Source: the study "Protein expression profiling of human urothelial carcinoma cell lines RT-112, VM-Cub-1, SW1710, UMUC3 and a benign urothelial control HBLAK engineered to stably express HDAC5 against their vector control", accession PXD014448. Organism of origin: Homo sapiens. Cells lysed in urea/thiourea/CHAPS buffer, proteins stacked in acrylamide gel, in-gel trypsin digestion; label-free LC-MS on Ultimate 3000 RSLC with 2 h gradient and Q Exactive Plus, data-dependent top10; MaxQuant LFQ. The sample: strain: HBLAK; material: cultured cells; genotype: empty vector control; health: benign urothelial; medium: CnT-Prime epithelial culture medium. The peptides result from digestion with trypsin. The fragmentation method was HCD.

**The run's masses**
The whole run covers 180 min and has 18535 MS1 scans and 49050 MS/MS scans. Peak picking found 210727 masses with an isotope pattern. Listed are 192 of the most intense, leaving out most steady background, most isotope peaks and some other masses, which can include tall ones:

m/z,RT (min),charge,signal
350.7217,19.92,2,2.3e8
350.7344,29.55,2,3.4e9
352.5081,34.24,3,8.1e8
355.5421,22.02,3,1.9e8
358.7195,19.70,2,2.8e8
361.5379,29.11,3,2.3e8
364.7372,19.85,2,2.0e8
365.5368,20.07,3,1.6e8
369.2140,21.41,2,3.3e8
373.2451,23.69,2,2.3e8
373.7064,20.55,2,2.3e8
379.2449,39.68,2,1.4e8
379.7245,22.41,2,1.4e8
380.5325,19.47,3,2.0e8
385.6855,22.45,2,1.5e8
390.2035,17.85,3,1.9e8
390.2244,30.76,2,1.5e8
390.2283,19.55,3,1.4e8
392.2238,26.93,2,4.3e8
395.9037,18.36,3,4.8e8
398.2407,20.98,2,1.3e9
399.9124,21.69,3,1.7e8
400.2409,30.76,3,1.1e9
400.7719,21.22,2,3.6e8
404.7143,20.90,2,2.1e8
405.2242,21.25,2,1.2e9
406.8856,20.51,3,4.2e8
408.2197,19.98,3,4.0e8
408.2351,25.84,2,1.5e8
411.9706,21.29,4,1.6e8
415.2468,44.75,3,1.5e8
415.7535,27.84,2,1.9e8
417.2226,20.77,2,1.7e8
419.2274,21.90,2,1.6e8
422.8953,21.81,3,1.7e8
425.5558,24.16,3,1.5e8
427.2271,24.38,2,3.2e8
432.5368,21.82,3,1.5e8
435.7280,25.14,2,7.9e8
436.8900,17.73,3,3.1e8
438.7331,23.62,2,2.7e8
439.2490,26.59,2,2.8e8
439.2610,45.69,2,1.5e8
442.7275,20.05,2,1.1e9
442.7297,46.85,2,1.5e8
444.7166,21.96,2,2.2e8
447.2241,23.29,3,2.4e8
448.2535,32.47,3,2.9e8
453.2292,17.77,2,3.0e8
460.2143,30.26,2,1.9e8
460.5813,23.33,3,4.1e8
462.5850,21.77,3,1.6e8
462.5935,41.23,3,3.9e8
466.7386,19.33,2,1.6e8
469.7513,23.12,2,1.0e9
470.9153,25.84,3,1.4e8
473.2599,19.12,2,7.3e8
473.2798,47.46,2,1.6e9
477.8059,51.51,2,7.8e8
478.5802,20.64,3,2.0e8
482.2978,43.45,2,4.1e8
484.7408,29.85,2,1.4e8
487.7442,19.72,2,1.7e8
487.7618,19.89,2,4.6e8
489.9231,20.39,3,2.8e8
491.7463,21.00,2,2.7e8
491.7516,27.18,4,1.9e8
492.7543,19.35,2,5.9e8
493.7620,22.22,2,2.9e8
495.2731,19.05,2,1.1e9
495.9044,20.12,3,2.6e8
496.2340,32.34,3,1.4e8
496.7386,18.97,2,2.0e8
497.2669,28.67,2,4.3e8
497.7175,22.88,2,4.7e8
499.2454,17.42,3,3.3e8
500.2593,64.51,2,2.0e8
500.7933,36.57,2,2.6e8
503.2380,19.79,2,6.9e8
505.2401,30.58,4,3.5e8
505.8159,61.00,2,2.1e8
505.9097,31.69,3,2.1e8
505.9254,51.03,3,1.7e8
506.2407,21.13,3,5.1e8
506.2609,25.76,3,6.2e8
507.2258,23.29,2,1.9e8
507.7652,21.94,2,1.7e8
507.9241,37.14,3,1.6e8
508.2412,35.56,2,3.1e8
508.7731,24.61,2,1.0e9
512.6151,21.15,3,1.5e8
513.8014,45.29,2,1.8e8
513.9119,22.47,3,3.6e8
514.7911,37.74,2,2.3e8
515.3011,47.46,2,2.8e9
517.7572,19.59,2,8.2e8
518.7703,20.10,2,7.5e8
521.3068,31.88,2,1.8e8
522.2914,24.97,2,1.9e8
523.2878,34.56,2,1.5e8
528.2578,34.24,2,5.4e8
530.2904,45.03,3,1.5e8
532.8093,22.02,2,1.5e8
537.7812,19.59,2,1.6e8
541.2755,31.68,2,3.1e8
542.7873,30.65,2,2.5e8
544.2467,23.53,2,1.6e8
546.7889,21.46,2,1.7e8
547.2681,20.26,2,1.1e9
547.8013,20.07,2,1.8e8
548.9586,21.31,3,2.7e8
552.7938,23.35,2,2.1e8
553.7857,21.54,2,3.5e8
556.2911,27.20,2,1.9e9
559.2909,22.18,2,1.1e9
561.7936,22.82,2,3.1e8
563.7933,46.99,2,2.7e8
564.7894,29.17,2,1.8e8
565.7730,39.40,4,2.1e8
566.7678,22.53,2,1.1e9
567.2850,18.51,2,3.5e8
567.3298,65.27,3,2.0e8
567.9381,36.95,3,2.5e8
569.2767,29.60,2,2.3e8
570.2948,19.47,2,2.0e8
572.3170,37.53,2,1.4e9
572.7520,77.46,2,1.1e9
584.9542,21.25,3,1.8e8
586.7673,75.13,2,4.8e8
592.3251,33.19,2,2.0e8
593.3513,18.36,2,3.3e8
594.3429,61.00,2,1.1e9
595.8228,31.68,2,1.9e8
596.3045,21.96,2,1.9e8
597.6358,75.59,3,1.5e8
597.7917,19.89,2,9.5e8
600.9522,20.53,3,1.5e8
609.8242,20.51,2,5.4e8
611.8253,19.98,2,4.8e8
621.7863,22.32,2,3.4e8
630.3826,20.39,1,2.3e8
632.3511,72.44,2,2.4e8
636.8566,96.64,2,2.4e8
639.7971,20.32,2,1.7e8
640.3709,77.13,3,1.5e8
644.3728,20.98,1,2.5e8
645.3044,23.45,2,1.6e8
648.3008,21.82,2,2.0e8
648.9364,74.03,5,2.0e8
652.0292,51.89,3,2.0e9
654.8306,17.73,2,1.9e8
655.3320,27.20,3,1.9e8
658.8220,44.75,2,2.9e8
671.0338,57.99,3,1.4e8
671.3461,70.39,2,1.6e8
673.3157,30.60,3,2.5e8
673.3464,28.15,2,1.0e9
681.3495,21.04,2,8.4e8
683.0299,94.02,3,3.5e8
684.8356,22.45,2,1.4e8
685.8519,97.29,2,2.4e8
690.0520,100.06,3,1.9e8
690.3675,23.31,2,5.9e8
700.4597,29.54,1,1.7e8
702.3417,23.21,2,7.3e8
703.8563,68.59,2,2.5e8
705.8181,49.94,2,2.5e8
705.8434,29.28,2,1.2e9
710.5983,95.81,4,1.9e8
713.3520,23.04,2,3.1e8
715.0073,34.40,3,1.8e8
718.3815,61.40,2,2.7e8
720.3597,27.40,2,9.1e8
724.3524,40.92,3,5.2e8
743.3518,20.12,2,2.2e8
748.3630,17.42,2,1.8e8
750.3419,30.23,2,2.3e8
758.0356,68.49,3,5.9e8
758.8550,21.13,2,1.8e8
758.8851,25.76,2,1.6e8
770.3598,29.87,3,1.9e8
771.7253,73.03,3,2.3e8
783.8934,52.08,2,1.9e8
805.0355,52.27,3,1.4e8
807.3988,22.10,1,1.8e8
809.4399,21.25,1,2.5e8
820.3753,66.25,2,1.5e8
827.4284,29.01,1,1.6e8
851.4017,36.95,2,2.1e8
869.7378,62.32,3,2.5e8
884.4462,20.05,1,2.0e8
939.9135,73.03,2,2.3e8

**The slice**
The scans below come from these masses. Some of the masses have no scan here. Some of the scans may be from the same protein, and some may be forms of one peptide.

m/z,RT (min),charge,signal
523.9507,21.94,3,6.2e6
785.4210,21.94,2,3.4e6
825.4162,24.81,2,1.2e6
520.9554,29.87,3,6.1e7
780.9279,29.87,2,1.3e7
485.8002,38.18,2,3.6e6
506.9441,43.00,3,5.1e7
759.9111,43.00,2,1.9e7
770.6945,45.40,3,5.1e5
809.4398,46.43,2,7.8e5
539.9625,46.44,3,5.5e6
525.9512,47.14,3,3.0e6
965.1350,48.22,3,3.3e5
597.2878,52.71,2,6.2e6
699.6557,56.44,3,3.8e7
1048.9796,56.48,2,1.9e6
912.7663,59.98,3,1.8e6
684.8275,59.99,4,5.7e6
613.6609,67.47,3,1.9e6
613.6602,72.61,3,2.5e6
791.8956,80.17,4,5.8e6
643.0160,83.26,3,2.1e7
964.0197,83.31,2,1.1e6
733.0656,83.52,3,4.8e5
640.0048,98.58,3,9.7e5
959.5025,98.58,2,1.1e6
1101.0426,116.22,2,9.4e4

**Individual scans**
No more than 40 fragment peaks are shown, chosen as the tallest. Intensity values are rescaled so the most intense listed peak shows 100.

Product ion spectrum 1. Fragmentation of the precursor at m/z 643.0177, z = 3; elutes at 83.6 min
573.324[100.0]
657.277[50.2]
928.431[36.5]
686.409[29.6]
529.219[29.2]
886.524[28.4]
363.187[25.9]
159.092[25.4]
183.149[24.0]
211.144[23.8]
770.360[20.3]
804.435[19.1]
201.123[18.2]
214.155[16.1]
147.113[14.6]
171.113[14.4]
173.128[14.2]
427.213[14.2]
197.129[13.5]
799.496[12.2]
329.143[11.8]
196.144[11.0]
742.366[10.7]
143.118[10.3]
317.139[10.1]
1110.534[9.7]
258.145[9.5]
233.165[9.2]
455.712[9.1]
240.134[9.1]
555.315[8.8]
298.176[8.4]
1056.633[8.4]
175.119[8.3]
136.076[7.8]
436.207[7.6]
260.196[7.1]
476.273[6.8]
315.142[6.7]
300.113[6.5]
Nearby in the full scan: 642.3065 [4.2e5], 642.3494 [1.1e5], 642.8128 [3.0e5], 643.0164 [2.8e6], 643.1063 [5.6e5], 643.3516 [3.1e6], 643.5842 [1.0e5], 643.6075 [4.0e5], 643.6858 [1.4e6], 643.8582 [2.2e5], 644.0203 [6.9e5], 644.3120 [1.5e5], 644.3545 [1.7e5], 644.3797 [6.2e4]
Identified fragments:
* 147.113 = y1 +K
* 363.187 = y3 +SE
* 476.273 = y4 +L
* 573.324 = y5 +P
* 686.409 = y6 +L
* 799.496 = y7 +L
* 886.524 = y8 +S
* 1056.633 = y10 +GL
* 317.139 = b2 +C[+57.0215]R
* 529.219 = b4 +PD
* 657.277 = b5 +Q
* 329.143 = b5++
* 770.360 = b6 +L
* 436.207 = b7++ +T
* 928.431 = b8 +G
* 258.145 = y2-H2O
* 555.315 = y5-H2O
* 300.113 = b2-NH3
* 455.712 = b8-H2O++
* 1110.534 = b10-H2O
* 742.366 = a6
* 143.118 = int. GL-CO
* 171.113 = int. GL
* 173.128 = int. LS-CO
* 183.149 = int. LP-CO
* 201.123 = int. LS
* 211.144 = int. LP
* 298.176 = int. PLS
Match: C[+57.0215]RPDQLTGLSLLPLSEK
Estimated probability: 99%
Lower-ranked matches: n/a

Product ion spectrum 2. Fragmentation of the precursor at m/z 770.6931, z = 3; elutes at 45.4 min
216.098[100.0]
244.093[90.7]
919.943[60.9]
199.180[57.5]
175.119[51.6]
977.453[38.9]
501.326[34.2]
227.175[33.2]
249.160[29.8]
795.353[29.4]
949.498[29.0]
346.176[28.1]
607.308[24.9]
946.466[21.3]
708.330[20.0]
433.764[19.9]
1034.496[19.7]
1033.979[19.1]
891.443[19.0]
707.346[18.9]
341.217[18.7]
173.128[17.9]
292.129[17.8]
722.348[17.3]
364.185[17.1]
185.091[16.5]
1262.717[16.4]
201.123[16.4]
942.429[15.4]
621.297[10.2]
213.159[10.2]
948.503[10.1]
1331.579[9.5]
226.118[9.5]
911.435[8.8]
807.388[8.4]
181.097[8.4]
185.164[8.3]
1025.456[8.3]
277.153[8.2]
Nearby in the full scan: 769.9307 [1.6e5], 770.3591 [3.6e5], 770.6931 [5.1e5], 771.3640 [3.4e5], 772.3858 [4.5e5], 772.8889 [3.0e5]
Identified fragments:
* 175.119 = y1 +R
* 501.326 = y4 +GLR
* 607.308 = y10++
* 707.346 = y12++ +AE
* 807.388 = y14++ +AE
* 919.943 = y17++ +GPA
* 977.453 = y18++ +D
* 244.093 = b2 +[+57.0215]-DA
* 911.435 = y17-NH3++
* 216.098 = a2
* 226.118 = int. GPA
Match: [+57.0215]-DALDGPAAEAEPEHSFDGLRR
Estimated probability: 35%
Lower-ranked matches: another sequence or form - 65%

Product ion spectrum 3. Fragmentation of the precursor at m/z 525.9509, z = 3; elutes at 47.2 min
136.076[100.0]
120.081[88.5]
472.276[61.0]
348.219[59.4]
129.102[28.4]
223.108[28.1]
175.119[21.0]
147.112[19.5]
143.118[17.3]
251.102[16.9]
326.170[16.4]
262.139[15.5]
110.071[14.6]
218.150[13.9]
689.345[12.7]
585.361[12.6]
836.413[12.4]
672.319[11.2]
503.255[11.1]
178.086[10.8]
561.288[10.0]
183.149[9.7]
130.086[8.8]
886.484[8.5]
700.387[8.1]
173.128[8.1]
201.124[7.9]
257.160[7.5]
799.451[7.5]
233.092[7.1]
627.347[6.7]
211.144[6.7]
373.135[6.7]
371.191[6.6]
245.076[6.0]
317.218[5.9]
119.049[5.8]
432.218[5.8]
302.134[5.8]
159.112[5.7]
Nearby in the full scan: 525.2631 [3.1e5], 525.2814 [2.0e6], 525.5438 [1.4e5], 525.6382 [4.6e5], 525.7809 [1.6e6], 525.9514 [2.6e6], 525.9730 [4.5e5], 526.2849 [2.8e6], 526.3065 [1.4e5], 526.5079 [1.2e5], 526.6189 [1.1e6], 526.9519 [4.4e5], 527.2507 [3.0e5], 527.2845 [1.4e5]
Identified fragments:
* 147.112 = y1 +K
* 218.150 = y2 +A
* 317.218 = y3 +V
* 159.112 = y3++
* 561.288 = y5 +DE
* 689.345 = y6 +Q
* 836.413 = y7 +F
* 257.160 = b2 +[+57.0215]-AK
* 627.347 = b5 +LEQ
* 129.102 = y1-H2O
* 130.086 = y1-NH3
* 201.124 = y2-NH3
* 672.319 = y6-NH3
* 120.081 = b2-H2O++
* 371.191 = int. LEQ
* 373.135 = int. QDE
Match: [+57.0215]-AKLEQLFQDEVAK
Estimated probability: 60%
Lower-ranked matches: AK[+57.0215]LEQLFQDEVAK - 10%; another sequence or form - 30%
The peaks do not settle the modification site.

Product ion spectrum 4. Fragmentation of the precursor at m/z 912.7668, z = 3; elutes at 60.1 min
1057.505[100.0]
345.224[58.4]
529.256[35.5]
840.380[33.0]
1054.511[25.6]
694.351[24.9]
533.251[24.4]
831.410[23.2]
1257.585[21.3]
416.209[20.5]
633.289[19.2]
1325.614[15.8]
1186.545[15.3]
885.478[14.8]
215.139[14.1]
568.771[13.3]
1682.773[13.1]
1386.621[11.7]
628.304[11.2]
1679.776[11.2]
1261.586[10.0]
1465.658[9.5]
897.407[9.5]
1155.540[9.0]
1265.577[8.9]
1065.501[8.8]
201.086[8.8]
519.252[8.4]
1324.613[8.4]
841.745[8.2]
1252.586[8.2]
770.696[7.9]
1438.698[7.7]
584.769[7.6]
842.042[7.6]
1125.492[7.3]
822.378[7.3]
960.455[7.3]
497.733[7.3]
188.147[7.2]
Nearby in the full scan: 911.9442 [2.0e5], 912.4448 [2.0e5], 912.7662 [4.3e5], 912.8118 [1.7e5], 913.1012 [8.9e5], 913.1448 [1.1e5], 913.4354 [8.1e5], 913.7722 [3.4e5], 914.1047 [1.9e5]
Identified fragments:
* 345.224 = y3 +GLR
* 694.351 = y6 +SFD
* 831.410 = y7 +H
* 416.209 = y7++
* 960.455 = y8 +E
* 1057.505 = y9 +P
* 529.256 = y9++
* 1186.545 = y10 +E
* 1257.585 = y11 +A
* 1386.621 = y12 +E
* 1682.773 = y16
* 1155.540 = y22++
* 1261.586 = y24++ +PN[+0.9840]
* 215.139 = b2 +TL
* 1054.511 = b10
* 1679.776 = b17
* 584.769 = y10-H2O++
* 519.252 = b10-NH3++
* 201.086 = int. AE
Match: TLPN[+0.9840]GRDALDGPAAEAEPEHSFDGLR
Estimated probability: 85%
Lower-ranked matches: another sequence or form - 15%

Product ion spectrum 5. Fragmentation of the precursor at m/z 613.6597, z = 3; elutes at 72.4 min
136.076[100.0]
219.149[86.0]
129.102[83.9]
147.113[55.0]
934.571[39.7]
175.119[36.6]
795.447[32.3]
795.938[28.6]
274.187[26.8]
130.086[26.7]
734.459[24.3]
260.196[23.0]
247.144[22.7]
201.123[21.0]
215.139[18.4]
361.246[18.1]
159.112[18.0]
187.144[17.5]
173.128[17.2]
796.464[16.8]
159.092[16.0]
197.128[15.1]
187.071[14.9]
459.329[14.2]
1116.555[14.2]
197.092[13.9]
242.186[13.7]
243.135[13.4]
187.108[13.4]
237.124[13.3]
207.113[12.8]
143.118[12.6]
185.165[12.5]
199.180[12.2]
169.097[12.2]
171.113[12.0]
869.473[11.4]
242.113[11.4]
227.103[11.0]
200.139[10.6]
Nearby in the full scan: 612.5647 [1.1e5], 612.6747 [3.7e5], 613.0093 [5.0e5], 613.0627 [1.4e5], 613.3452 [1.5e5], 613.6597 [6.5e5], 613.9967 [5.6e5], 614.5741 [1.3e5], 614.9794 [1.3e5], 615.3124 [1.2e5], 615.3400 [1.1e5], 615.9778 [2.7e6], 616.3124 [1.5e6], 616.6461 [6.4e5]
Identified fragments:
* 147.113 = y1 +K
* 459.329 = y4 +ALK
* 734.459 = y6 +FQ
* 934.571 = y8 +SL
* 129.102 = y1-H2O
* 130.086 = y1-NH3
* 242.113 = a2
* 136.076 = immonium Y
Match: [+57.0215]-DPYTGQSVSLFQALKK
Estimated probability: 35%
Lower-ranked matches: another sequence or form - 65%

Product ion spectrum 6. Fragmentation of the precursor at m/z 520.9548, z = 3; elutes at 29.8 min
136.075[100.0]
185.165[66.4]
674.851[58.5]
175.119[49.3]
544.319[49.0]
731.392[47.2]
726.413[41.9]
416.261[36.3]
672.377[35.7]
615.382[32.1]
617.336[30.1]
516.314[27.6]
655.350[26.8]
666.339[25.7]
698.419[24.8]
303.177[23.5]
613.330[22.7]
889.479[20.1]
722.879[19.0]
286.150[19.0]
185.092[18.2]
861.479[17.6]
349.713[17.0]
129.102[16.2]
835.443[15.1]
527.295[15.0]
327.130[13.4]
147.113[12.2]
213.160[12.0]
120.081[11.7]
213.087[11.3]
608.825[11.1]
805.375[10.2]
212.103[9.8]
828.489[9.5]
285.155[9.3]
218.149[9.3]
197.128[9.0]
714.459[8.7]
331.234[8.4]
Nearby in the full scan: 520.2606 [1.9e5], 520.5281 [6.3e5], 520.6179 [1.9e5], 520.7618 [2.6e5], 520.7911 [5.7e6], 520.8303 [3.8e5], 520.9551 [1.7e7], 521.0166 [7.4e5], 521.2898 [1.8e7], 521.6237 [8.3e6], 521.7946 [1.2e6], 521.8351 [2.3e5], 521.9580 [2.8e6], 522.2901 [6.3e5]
Identified fragments:
* 175.119 = y1 +R
* 303.177 = y2 +Q
* 416.261 = y3 +L
* 544.319 = y4 +Q
* 672.377 = y5 +Q
* 835.443 = y6 +Y
* 617.336 = y9++ +REL
* 674.851 = y10++ +D
* 731.392 = y11++ +I
* 213.160 = b2 +VI
* 613.330 = b5 +DRE
* 726.413 = b6 +L
* 889.479 = b7 +Y
* 286.150 = y2-NH3
* 527.295 = y4-NH3
* 655.350 = y5-NH3
* 608.825 = y9-NH3++
* 666.339 = y10-NH3++
* 722.879 = y11-NH3++
* 185.165 = a2
* 698.419 = a6
* 861.479 = a7
* 136.075 = immonium Y
Match: VIDRELYQQLQR
Estimated probability: 99%
Lower-ranked matches: n/a

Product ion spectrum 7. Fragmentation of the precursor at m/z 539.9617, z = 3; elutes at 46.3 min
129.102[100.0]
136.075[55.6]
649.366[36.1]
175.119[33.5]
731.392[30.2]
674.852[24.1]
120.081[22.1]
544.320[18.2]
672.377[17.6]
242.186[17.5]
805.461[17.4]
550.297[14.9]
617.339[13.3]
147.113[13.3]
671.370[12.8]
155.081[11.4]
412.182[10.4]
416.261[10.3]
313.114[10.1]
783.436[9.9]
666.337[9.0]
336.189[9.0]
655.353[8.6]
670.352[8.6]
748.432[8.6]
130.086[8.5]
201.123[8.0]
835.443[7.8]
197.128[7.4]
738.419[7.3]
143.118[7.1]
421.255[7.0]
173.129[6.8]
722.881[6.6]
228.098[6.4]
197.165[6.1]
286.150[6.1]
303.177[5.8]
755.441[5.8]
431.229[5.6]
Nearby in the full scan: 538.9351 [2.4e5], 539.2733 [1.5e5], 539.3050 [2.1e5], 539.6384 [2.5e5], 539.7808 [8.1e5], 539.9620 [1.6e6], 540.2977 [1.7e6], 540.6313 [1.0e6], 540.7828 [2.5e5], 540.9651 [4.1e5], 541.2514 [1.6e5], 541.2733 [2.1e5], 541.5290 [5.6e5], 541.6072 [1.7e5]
Compared with scan 6, this peptide measures about 57.02 Da heavier. Recurring here: that scan's y2, y3, y4, y5, y6, y9++, y10++ and y11++. Moved by the same mass: that scan's b5 to 670.352, b6 to 783.436.
Identified fragments:
* 175.119 = y1 +R
* 303.177 = y2 +Q
* 416.261 = y3 +L
* 544.320 = y4 +Q
* 672.377 = y5 +Q
* 835.443 = y6 +Y
* 617.339 = y9++ +REL
* 674.852 = y10++ +D
* 731.392 = y11++ +I
* 670.352 = b5
* 783.436 = b6 +L
* 286.150 = y2-NH3
* 655.353 = y5-NH3
* 666.337 = y10-NH3++
* 722.881 = y11-NH3++
* 129.102 = a1
* 242.186 = a2
* 755.441 = a6
* 136.075 = immonium Y
Match: [+57.0215]-VIDRELYQQLQR
Estimated probability: 85%
Lower-ranked matches: another sequence or form - 15%

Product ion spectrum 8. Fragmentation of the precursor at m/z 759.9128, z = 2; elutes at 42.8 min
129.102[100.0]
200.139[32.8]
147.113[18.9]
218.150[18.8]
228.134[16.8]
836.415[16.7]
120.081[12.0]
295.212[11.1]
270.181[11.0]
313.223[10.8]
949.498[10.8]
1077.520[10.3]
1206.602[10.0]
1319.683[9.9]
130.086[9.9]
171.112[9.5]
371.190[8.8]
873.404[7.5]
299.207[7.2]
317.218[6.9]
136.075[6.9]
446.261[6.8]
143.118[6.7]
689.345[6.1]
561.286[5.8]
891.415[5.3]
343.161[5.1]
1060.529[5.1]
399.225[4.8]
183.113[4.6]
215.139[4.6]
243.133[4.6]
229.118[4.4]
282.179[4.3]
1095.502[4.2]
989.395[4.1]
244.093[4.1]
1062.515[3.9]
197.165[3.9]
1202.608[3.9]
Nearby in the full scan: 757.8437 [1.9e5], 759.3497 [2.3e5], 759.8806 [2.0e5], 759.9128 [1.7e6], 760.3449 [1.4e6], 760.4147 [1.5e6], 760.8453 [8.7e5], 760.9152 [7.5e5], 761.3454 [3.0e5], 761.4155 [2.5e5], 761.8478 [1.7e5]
Identified fragments:
* 147.113 = y1 +K
* 218.150 = y2 +A
* 317.218 = y3 +V
* 446.261 = y4 +E
* 561.286 = y5 +D
* 689.345 = y6 +Q
* 836.415 = y7 +F
* 949.498 = y8 +L
* 1206.602 = y10 +EQ
* 1319.683 = y11 +L
* 200.139 = b2 +AK
* 313.223 = b3 +L
* 1202.608 = b10
* 129.102 = y1-H2O
* 130.086 = y1-NH3
* 299.207 = y3-H2O
* 1060.529 = y9-NH3
* 183.113 = b2-NH3
* 295.212 = b3-H2O
* 143.118 = int. VA-CO
* 171.112 = int. VA
* 215.139 = int. LE-CO
* 229.118 = int. EV
* 243.133 = int. LE
* 244.093 = int. QD
* 371.190 = int. LEQ
* 120.081 = immonium F
Match: AKLEQLFQDEVAK
Estimated probability: 99%
Lower-ranked matches: n/a

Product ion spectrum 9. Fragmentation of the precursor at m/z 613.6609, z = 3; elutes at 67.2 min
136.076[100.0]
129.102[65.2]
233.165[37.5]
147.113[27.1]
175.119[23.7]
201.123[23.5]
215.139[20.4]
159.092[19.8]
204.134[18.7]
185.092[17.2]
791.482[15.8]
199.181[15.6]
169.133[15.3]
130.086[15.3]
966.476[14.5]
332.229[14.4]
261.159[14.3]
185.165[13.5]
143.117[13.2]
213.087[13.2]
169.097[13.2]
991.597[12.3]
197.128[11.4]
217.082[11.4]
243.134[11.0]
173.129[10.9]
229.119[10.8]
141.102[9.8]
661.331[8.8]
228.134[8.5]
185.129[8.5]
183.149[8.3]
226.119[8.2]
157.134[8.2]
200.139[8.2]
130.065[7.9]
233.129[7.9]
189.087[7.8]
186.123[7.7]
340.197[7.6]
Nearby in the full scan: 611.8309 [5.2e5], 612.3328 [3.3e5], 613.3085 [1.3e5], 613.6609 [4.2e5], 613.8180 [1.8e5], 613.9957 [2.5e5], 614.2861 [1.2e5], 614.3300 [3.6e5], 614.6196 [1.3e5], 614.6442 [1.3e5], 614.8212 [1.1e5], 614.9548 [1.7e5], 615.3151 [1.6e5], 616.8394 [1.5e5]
Identified fragments:
* 147.113 = y1 +K
* 332.229 = y2 +K[+57.0215]
* 791.482 = y6
* 991.597 = y8 +SL
* 213.087 = b2 +DP
* 129.102 = y1-H2O
* 130.086 = y1-NH3
* 185.092 = a2
* 136.076 = immonium Y
Match: DPYTGQSVSLFQALK[+57.0215]K
Estimated probability: 40%
Lower-ranked matches: another sequence or form - 60%

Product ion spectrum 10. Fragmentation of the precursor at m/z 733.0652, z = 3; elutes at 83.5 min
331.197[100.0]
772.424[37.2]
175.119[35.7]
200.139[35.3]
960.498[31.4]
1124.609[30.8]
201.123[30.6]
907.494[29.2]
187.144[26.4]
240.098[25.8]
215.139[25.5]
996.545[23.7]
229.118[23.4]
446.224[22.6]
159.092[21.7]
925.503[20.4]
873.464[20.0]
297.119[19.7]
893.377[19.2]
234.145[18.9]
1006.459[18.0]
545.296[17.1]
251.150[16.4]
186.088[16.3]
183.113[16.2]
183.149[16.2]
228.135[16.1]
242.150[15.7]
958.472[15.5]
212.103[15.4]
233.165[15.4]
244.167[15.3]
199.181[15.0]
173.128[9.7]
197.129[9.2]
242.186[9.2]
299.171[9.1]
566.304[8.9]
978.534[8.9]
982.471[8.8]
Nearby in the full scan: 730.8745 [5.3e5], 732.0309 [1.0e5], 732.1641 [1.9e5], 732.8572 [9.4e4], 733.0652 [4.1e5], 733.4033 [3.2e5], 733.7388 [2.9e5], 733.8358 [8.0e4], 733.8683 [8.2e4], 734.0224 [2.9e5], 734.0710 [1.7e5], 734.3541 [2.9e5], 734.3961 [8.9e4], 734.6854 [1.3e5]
Identified fragments:
* 234.145 = y2 +SK
* 331.197 = y3 +P
* 446.224 = y4 +D
* 545.296 = y5 +V
* 772.424 = y8 +GGI
* 873.464 = y9 +T
* 960.498 = y10 +S
* 925.503 = b8
* 996.545 = b9 +A
* 1124.609 = b10 +Q
* 240.098 = b2-H2O
* 297.119 = b3-H2O
* 566.304 = b5-H2O
* 907.494 = b8-H2O
* 978.534 = b9-H2O
* 173.128 = int. LS-CO
* 183.113 = int. LS-H2O
* 186.088 = int. QG
* 201.123 = int. LS
* 228.135 = int. GGI
* 229.118 = int. LD
* 242.150 = int. QL
* 299.171 = int. QGL
Match: EQGLRLLDAQLSTGGIVDPSK
Estimated probability: 99%
Lower-ranked matches: n/a

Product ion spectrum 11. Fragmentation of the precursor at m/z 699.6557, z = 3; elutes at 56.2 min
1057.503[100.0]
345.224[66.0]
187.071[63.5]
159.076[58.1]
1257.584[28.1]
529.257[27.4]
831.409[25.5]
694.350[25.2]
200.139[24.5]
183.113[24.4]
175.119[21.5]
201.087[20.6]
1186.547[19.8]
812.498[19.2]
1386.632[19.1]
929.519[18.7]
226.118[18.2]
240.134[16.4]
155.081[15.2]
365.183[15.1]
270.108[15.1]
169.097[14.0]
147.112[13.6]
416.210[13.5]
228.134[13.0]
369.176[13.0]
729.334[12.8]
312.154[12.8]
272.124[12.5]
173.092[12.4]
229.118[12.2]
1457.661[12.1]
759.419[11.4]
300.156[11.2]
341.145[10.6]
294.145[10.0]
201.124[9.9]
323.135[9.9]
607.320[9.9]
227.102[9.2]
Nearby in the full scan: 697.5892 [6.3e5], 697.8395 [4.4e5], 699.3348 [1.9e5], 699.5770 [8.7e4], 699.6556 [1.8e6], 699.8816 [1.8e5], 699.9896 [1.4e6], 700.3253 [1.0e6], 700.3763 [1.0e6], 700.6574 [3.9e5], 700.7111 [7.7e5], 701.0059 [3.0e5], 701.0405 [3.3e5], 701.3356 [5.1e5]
Relative to scan 4, this peptide measures about 639.33 Da lighter. Recurring here: that scan's y6, y7, y7++, y9, y9++, y10, y11 and y12.
Identified fragments:
* 175.119 = y1 +R
* 345.224 = y3 +GL
* 607.320 = y5 +FD
* 694.350 = y6 +S
* 831.409 = y7 +H
* 416.210 = y7++
* 1057.503 = y9 +PE
* 529.257 = y9++
* 1186.547 = y10 +E
* 1257.584 = y11 +A
* 1386.632 = y12 +E
* 1457.661 = y13 +A
* 729.334 = y13++
* 187.071 = b2 +DA
* 300.156 = b3 +L
* 159.076 = a2
* 155.081 = int. GP
* 169.097 = int. PA
* 173.092 = int. AE-CO
* 201.087 = int. AE
* 201.124 = int. LD-CO
* 226.118 = int. GPA
* 227.102 = int. EP
* 229.118 = int. LD
* 240.134 = int. PAA
* 270.108 = int. DGP
* 272.124 = int. AAE
* 341.145 = int. DGPA
* 369.176 = int. PAAE
Match: DALDGPAAEAEPEHSFDGLR
Estimated probability: 99%
Lower-ranked matches: n/a

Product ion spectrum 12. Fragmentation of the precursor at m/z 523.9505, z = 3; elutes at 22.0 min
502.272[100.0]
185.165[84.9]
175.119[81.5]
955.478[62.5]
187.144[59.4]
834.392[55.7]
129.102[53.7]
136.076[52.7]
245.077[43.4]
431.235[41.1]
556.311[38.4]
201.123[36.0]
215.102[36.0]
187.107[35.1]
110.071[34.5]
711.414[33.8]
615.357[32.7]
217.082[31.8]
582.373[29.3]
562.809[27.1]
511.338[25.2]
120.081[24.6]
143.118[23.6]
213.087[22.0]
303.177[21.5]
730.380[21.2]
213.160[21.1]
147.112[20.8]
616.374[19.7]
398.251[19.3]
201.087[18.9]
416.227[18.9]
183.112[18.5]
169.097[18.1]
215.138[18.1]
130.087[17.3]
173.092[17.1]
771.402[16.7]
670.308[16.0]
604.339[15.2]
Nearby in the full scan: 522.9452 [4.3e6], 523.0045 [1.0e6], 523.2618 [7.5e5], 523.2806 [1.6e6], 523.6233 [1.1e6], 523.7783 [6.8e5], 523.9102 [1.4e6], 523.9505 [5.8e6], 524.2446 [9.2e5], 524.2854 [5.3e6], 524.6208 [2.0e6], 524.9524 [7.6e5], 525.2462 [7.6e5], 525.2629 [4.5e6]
Identified fragments:
* 175.119 = y1 +R
* 303.177 = y2 +Q
* 431.235 = y3 +Q
* 502.272 = y4 +A
* 615.357 = y5 +L
* 730.380 = y6 +D
* 398.251 = b3 +LRQ
* 511.338 = b4 +L
* 582.373 = b5 +A
* 711.414 = b6 +E
* 955.478 = b8 +ED
Match: LRQLAEEDLAQQR
Estimated probability: 99%
Lower-ranked matches: n/a

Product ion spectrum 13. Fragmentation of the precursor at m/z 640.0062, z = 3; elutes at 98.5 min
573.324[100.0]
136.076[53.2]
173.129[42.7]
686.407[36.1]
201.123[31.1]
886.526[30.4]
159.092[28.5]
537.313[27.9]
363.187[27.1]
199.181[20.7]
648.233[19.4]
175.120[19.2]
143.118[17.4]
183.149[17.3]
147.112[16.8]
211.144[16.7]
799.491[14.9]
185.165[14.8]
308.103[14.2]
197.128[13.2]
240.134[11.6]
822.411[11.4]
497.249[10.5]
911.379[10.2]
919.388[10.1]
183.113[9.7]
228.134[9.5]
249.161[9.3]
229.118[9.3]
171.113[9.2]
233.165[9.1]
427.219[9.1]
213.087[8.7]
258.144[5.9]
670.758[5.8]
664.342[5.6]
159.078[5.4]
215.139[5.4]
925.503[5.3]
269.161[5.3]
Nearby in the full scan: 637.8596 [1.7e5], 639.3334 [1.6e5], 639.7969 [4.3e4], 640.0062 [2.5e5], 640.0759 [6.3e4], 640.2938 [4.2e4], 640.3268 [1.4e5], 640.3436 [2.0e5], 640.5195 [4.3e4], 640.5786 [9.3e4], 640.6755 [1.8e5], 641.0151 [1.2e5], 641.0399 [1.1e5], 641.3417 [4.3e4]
Compared with scan 1, the neutral mass is about 9.03 Da lighter. Recurring here: scan 1's y1, y3, y5, y6, y7 and y8. Moved by the same mass: that scan's b2 to 308.103, b5 to 648.233, b8 to 919.388.
Identified fragments:
* 147.112 = y1 +K
* 363.187 = y3 +SE
* 573.324 = y5 +PL
* 686.407 = y6 +L
* 799.491 = y7 +L
* 886.526 = y8 +S
* 308.103 = b2 +C[+47.9847]R
* 648.233 = b5 +PDQ
* 919.388 = b8 +LTG
* 258.144 = y2-H2O
* 664.342 = b12-H2O++
* 427.219 = int. PLSE
* 497.249 = int. RPDQ
Match: C[+47.9847]RPDQLTGLSLLPLSEK
Estimated probability: 85%
Lower-ranked matches: another sequence or form - 15%

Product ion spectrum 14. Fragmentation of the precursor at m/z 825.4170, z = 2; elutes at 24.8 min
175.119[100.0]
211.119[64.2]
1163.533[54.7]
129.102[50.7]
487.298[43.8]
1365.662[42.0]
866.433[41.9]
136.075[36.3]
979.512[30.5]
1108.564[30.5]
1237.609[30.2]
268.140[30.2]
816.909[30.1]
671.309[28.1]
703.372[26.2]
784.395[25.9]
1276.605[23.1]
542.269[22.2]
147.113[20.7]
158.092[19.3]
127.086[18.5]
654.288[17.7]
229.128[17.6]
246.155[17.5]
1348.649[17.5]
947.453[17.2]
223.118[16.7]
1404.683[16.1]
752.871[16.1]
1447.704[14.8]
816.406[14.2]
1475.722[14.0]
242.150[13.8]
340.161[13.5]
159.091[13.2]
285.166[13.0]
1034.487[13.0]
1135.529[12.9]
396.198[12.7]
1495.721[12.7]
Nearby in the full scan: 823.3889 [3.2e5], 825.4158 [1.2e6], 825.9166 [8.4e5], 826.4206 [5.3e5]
Identified fragments:
* 175.119 = y1 +R
* 246.155 = y2 +A
* 487.298 = y4 +LQ
* 703.372 = y6 +SE
* 866.433 = y7 +Y
* 979.512 = y8 +L
* 1108.564 = y9 +E
* 1237.609 = y10 +E
* 1365.662 = y11 +Q
* 285.166 = b2 +[+57.0215]-AR
* 542.269 = b4 +QE
* 671.309 = b5 +E
* 784.395 = b6 +L
* 947.453 = b7 +Y
* 1034.487 = b8 +S
* 1163.533 = b9 +E
* 1276.605 = b10 +L
* 1404.683 = b11 +Q
* 1475.722 = b12 +A
* 158.092 = y1-NH3
* 229.128 = y2-NH3
* 1348.649 = y11-NH3
* 752.871 = y12-NH3++
* 268.140 = b2-NH3
* 396.198 = b3-NH3
* 654.288 = b5-NH3
* 1135.529 = a9
* 816.406 = parent-H2O++
* 816.909 = parent-NH3++
* 242.150 = int. LQ
* 136.075 = immonium Y
Match: [+57.0215]-ARQEELYSELQAR
Estimated probability: 70%
Lower-ranked matches: another sequence or form - 30%

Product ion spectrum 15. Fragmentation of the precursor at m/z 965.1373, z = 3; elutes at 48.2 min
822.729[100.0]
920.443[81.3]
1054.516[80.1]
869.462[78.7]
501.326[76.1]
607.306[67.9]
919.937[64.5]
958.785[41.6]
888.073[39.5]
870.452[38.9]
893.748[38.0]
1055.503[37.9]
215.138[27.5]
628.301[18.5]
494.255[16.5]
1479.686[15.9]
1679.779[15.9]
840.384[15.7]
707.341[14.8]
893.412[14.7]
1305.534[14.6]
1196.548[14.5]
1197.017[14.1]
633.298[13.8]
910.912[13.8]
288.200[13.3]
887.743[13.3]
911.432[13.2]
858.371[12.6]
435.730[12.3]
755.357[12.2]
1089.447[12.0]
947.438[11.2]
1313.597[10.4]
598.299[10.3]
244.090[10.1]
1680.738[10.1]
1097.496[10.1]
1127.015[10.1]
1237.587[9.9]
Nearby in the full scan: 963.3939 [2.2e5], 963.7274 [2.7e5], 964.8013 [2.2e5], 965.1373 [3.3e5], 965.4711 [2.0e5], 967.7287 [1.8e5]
Identified fragments:
* 501.326 = y4
* 494.255 = y8++
* 607.306 = y10++ +PE
* 707.341 = y12++ +AE
* 919.937 = y17++
* 1127.015 = y21++
* 893.412 = y25+++
* 215.138 = b2 +TL
* 755.357 = b7
* 1054.516 = b10 +ALD
* 1479.686 = b15
* 1679.779 = b17 +AE
* 840.384 = b17++
* 1196.548 = b23++
* 598.299 = y10-H2O++
* 911.432 = y17-NH3++
* 958.785 = parent-H2O+++
* 893.748 = y25+++ isotope
* 920.443 = y17++ isotope
Match: TLPN[+0.9840]GRDALDGPAAEAEPEHSFDGLRR isolated at M+1
Estimated probability: 90%
Lower-ranked matches: n/a

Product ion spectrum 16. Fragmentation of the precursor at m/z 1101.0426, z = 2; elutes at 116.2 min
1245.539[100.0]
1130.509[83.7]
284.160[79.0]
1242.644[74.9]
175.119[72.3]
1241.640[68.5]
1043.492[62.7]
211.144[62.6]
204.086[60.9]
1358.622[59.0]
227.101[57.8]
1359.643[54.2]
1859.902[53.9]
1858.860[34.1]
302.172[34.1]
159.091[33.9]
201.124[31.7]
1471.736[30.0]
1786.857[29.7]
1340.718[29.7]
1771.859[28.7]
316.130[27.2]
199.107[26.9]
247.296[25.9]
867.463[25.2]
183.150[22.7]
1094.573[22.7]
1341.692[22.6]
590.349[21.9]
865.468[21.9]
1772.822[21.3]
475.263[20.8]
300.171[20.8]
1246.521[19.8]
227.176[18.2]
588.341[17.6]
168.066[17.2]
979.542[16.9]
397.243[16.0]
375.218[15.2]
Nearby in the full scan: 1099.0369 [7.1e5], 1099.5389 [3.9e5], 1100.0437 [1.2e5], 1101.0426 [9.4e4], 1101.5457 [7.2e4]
Identified fragments:
* 175.119 = y1 +R
* 1043.492 = y8
* 1130.509 = y9 +S
* 1245.539 = y10 +N[+0.9840]
* 1358.622 = y11 +I
* 201.124 = b2 +TV
* 302.172 = b3 +T
* 284.160 = b3-H2O
* 397.243 = b4-H2O
* 227.176 = int. II
* 300.171 = int. IW
* 316.130 = int. WE
* 159.091 = immonium W
Match: TVTIWEIIN[+0.9840]SEYFTAEQR
Estimated probability: 99%
Lower-ranked matches: n/a

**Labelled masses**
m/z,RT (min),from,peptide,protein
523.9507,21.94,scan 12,LRQLAEEDLAQQR,PLEC
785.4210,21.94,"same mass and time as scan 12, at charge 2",LRQLAEEDLAQQR,PLEC
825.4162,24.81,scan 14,[+57.0215]-ARQEELYSELQAR (uncertain),"PLEC, if the peptide is right"
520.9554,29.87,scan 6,VIDRELYQQLQR,PLEC
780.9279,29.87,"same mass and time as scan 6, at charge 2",VIDRELYQQLQR,PLEC
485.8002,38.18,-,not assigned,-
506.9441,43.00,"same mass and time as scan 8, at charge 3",AKLEQLFQDEVAK,PLEC
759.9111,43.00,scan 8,AKLEQLFQDEVAK,PLEC
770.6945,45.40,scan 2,[+57.0215]-DALDGPAAEAEPEHSFDGLRR (only a guess),"PLEC, if the peptide is right"
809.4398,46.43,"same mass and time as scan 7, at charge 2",[+57.0215]-VIDRELYQQLQR,PLEC
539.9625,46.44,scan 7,[+57.0215]-VIDRELYQQLQR,PLEC
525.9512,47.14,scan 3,[+57.0215]-AKLEQLFQDEVAK (uncertain),"PLEC, if the peptide is right"
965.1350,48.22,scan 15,TLPN[+0.9840]GRDALDGPAAEAEPEHSFDGLRR isolated at M+1,PLEC
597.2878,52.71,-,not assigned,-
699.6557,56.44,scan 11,DALDGPAAEAEPEHSFDGLR,PLEC
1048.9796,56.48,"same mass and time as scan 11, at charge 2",DALDGPAAEAEPEHSFDGLR,PLEC
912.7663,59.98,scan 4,TLPN[+0.9840]GRDALDGPAAEAEPEHSFDGLR,PLEC
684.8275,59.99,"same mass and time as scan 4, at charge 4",TLPN[+0.9840]GRDALDGPAAEAEPEHSFDGLR,PLEC
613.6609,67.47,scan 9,DPYTGQSVSLFQALK[+57.0215]K (only a guess),"PLEC, if the peptide is right"
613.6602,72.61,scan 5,[+57.0215]-DPYTGQSVSLFQALKK (only a guess),"PLEC, if the peptide is right"
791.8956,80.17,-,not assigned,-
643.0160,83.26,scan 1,C[+57.0215]RPDQLTGLSLLPLSEK,PLEC
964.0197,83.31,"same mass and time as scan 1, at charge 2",C[+57.0215]RPDQLTGLSLLPLSEK,PLEC
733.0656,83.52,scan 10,EQGLRLLDAQLSTGGIVDPSK,PLEC
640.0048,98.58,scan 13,C[+47.9847]RPDQLTGLSLLPLSEK,PLEC
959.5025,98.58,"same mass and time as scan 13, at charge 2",C[+47.9847]RPDQLTGLSLLPLSEK,PLEC
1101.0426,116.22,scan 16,TVTIWEIIN[+0.9840]SEYFTAEQR,PLEC

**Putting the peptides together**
- Scans 1, 4, 6, 7, 8, 10, 11, 12, 13, 15 and 16: 9 peptides of Plectin (PLEC, Q15149). These scans cover residues 2430-2442, 2651-2663, 2762-2788, 3058-3075, 3128-3139, 3265-3285 and 3336-3352 of its 4684 residues. Scans 2, 3, 5, 9 and 14 may belong here too.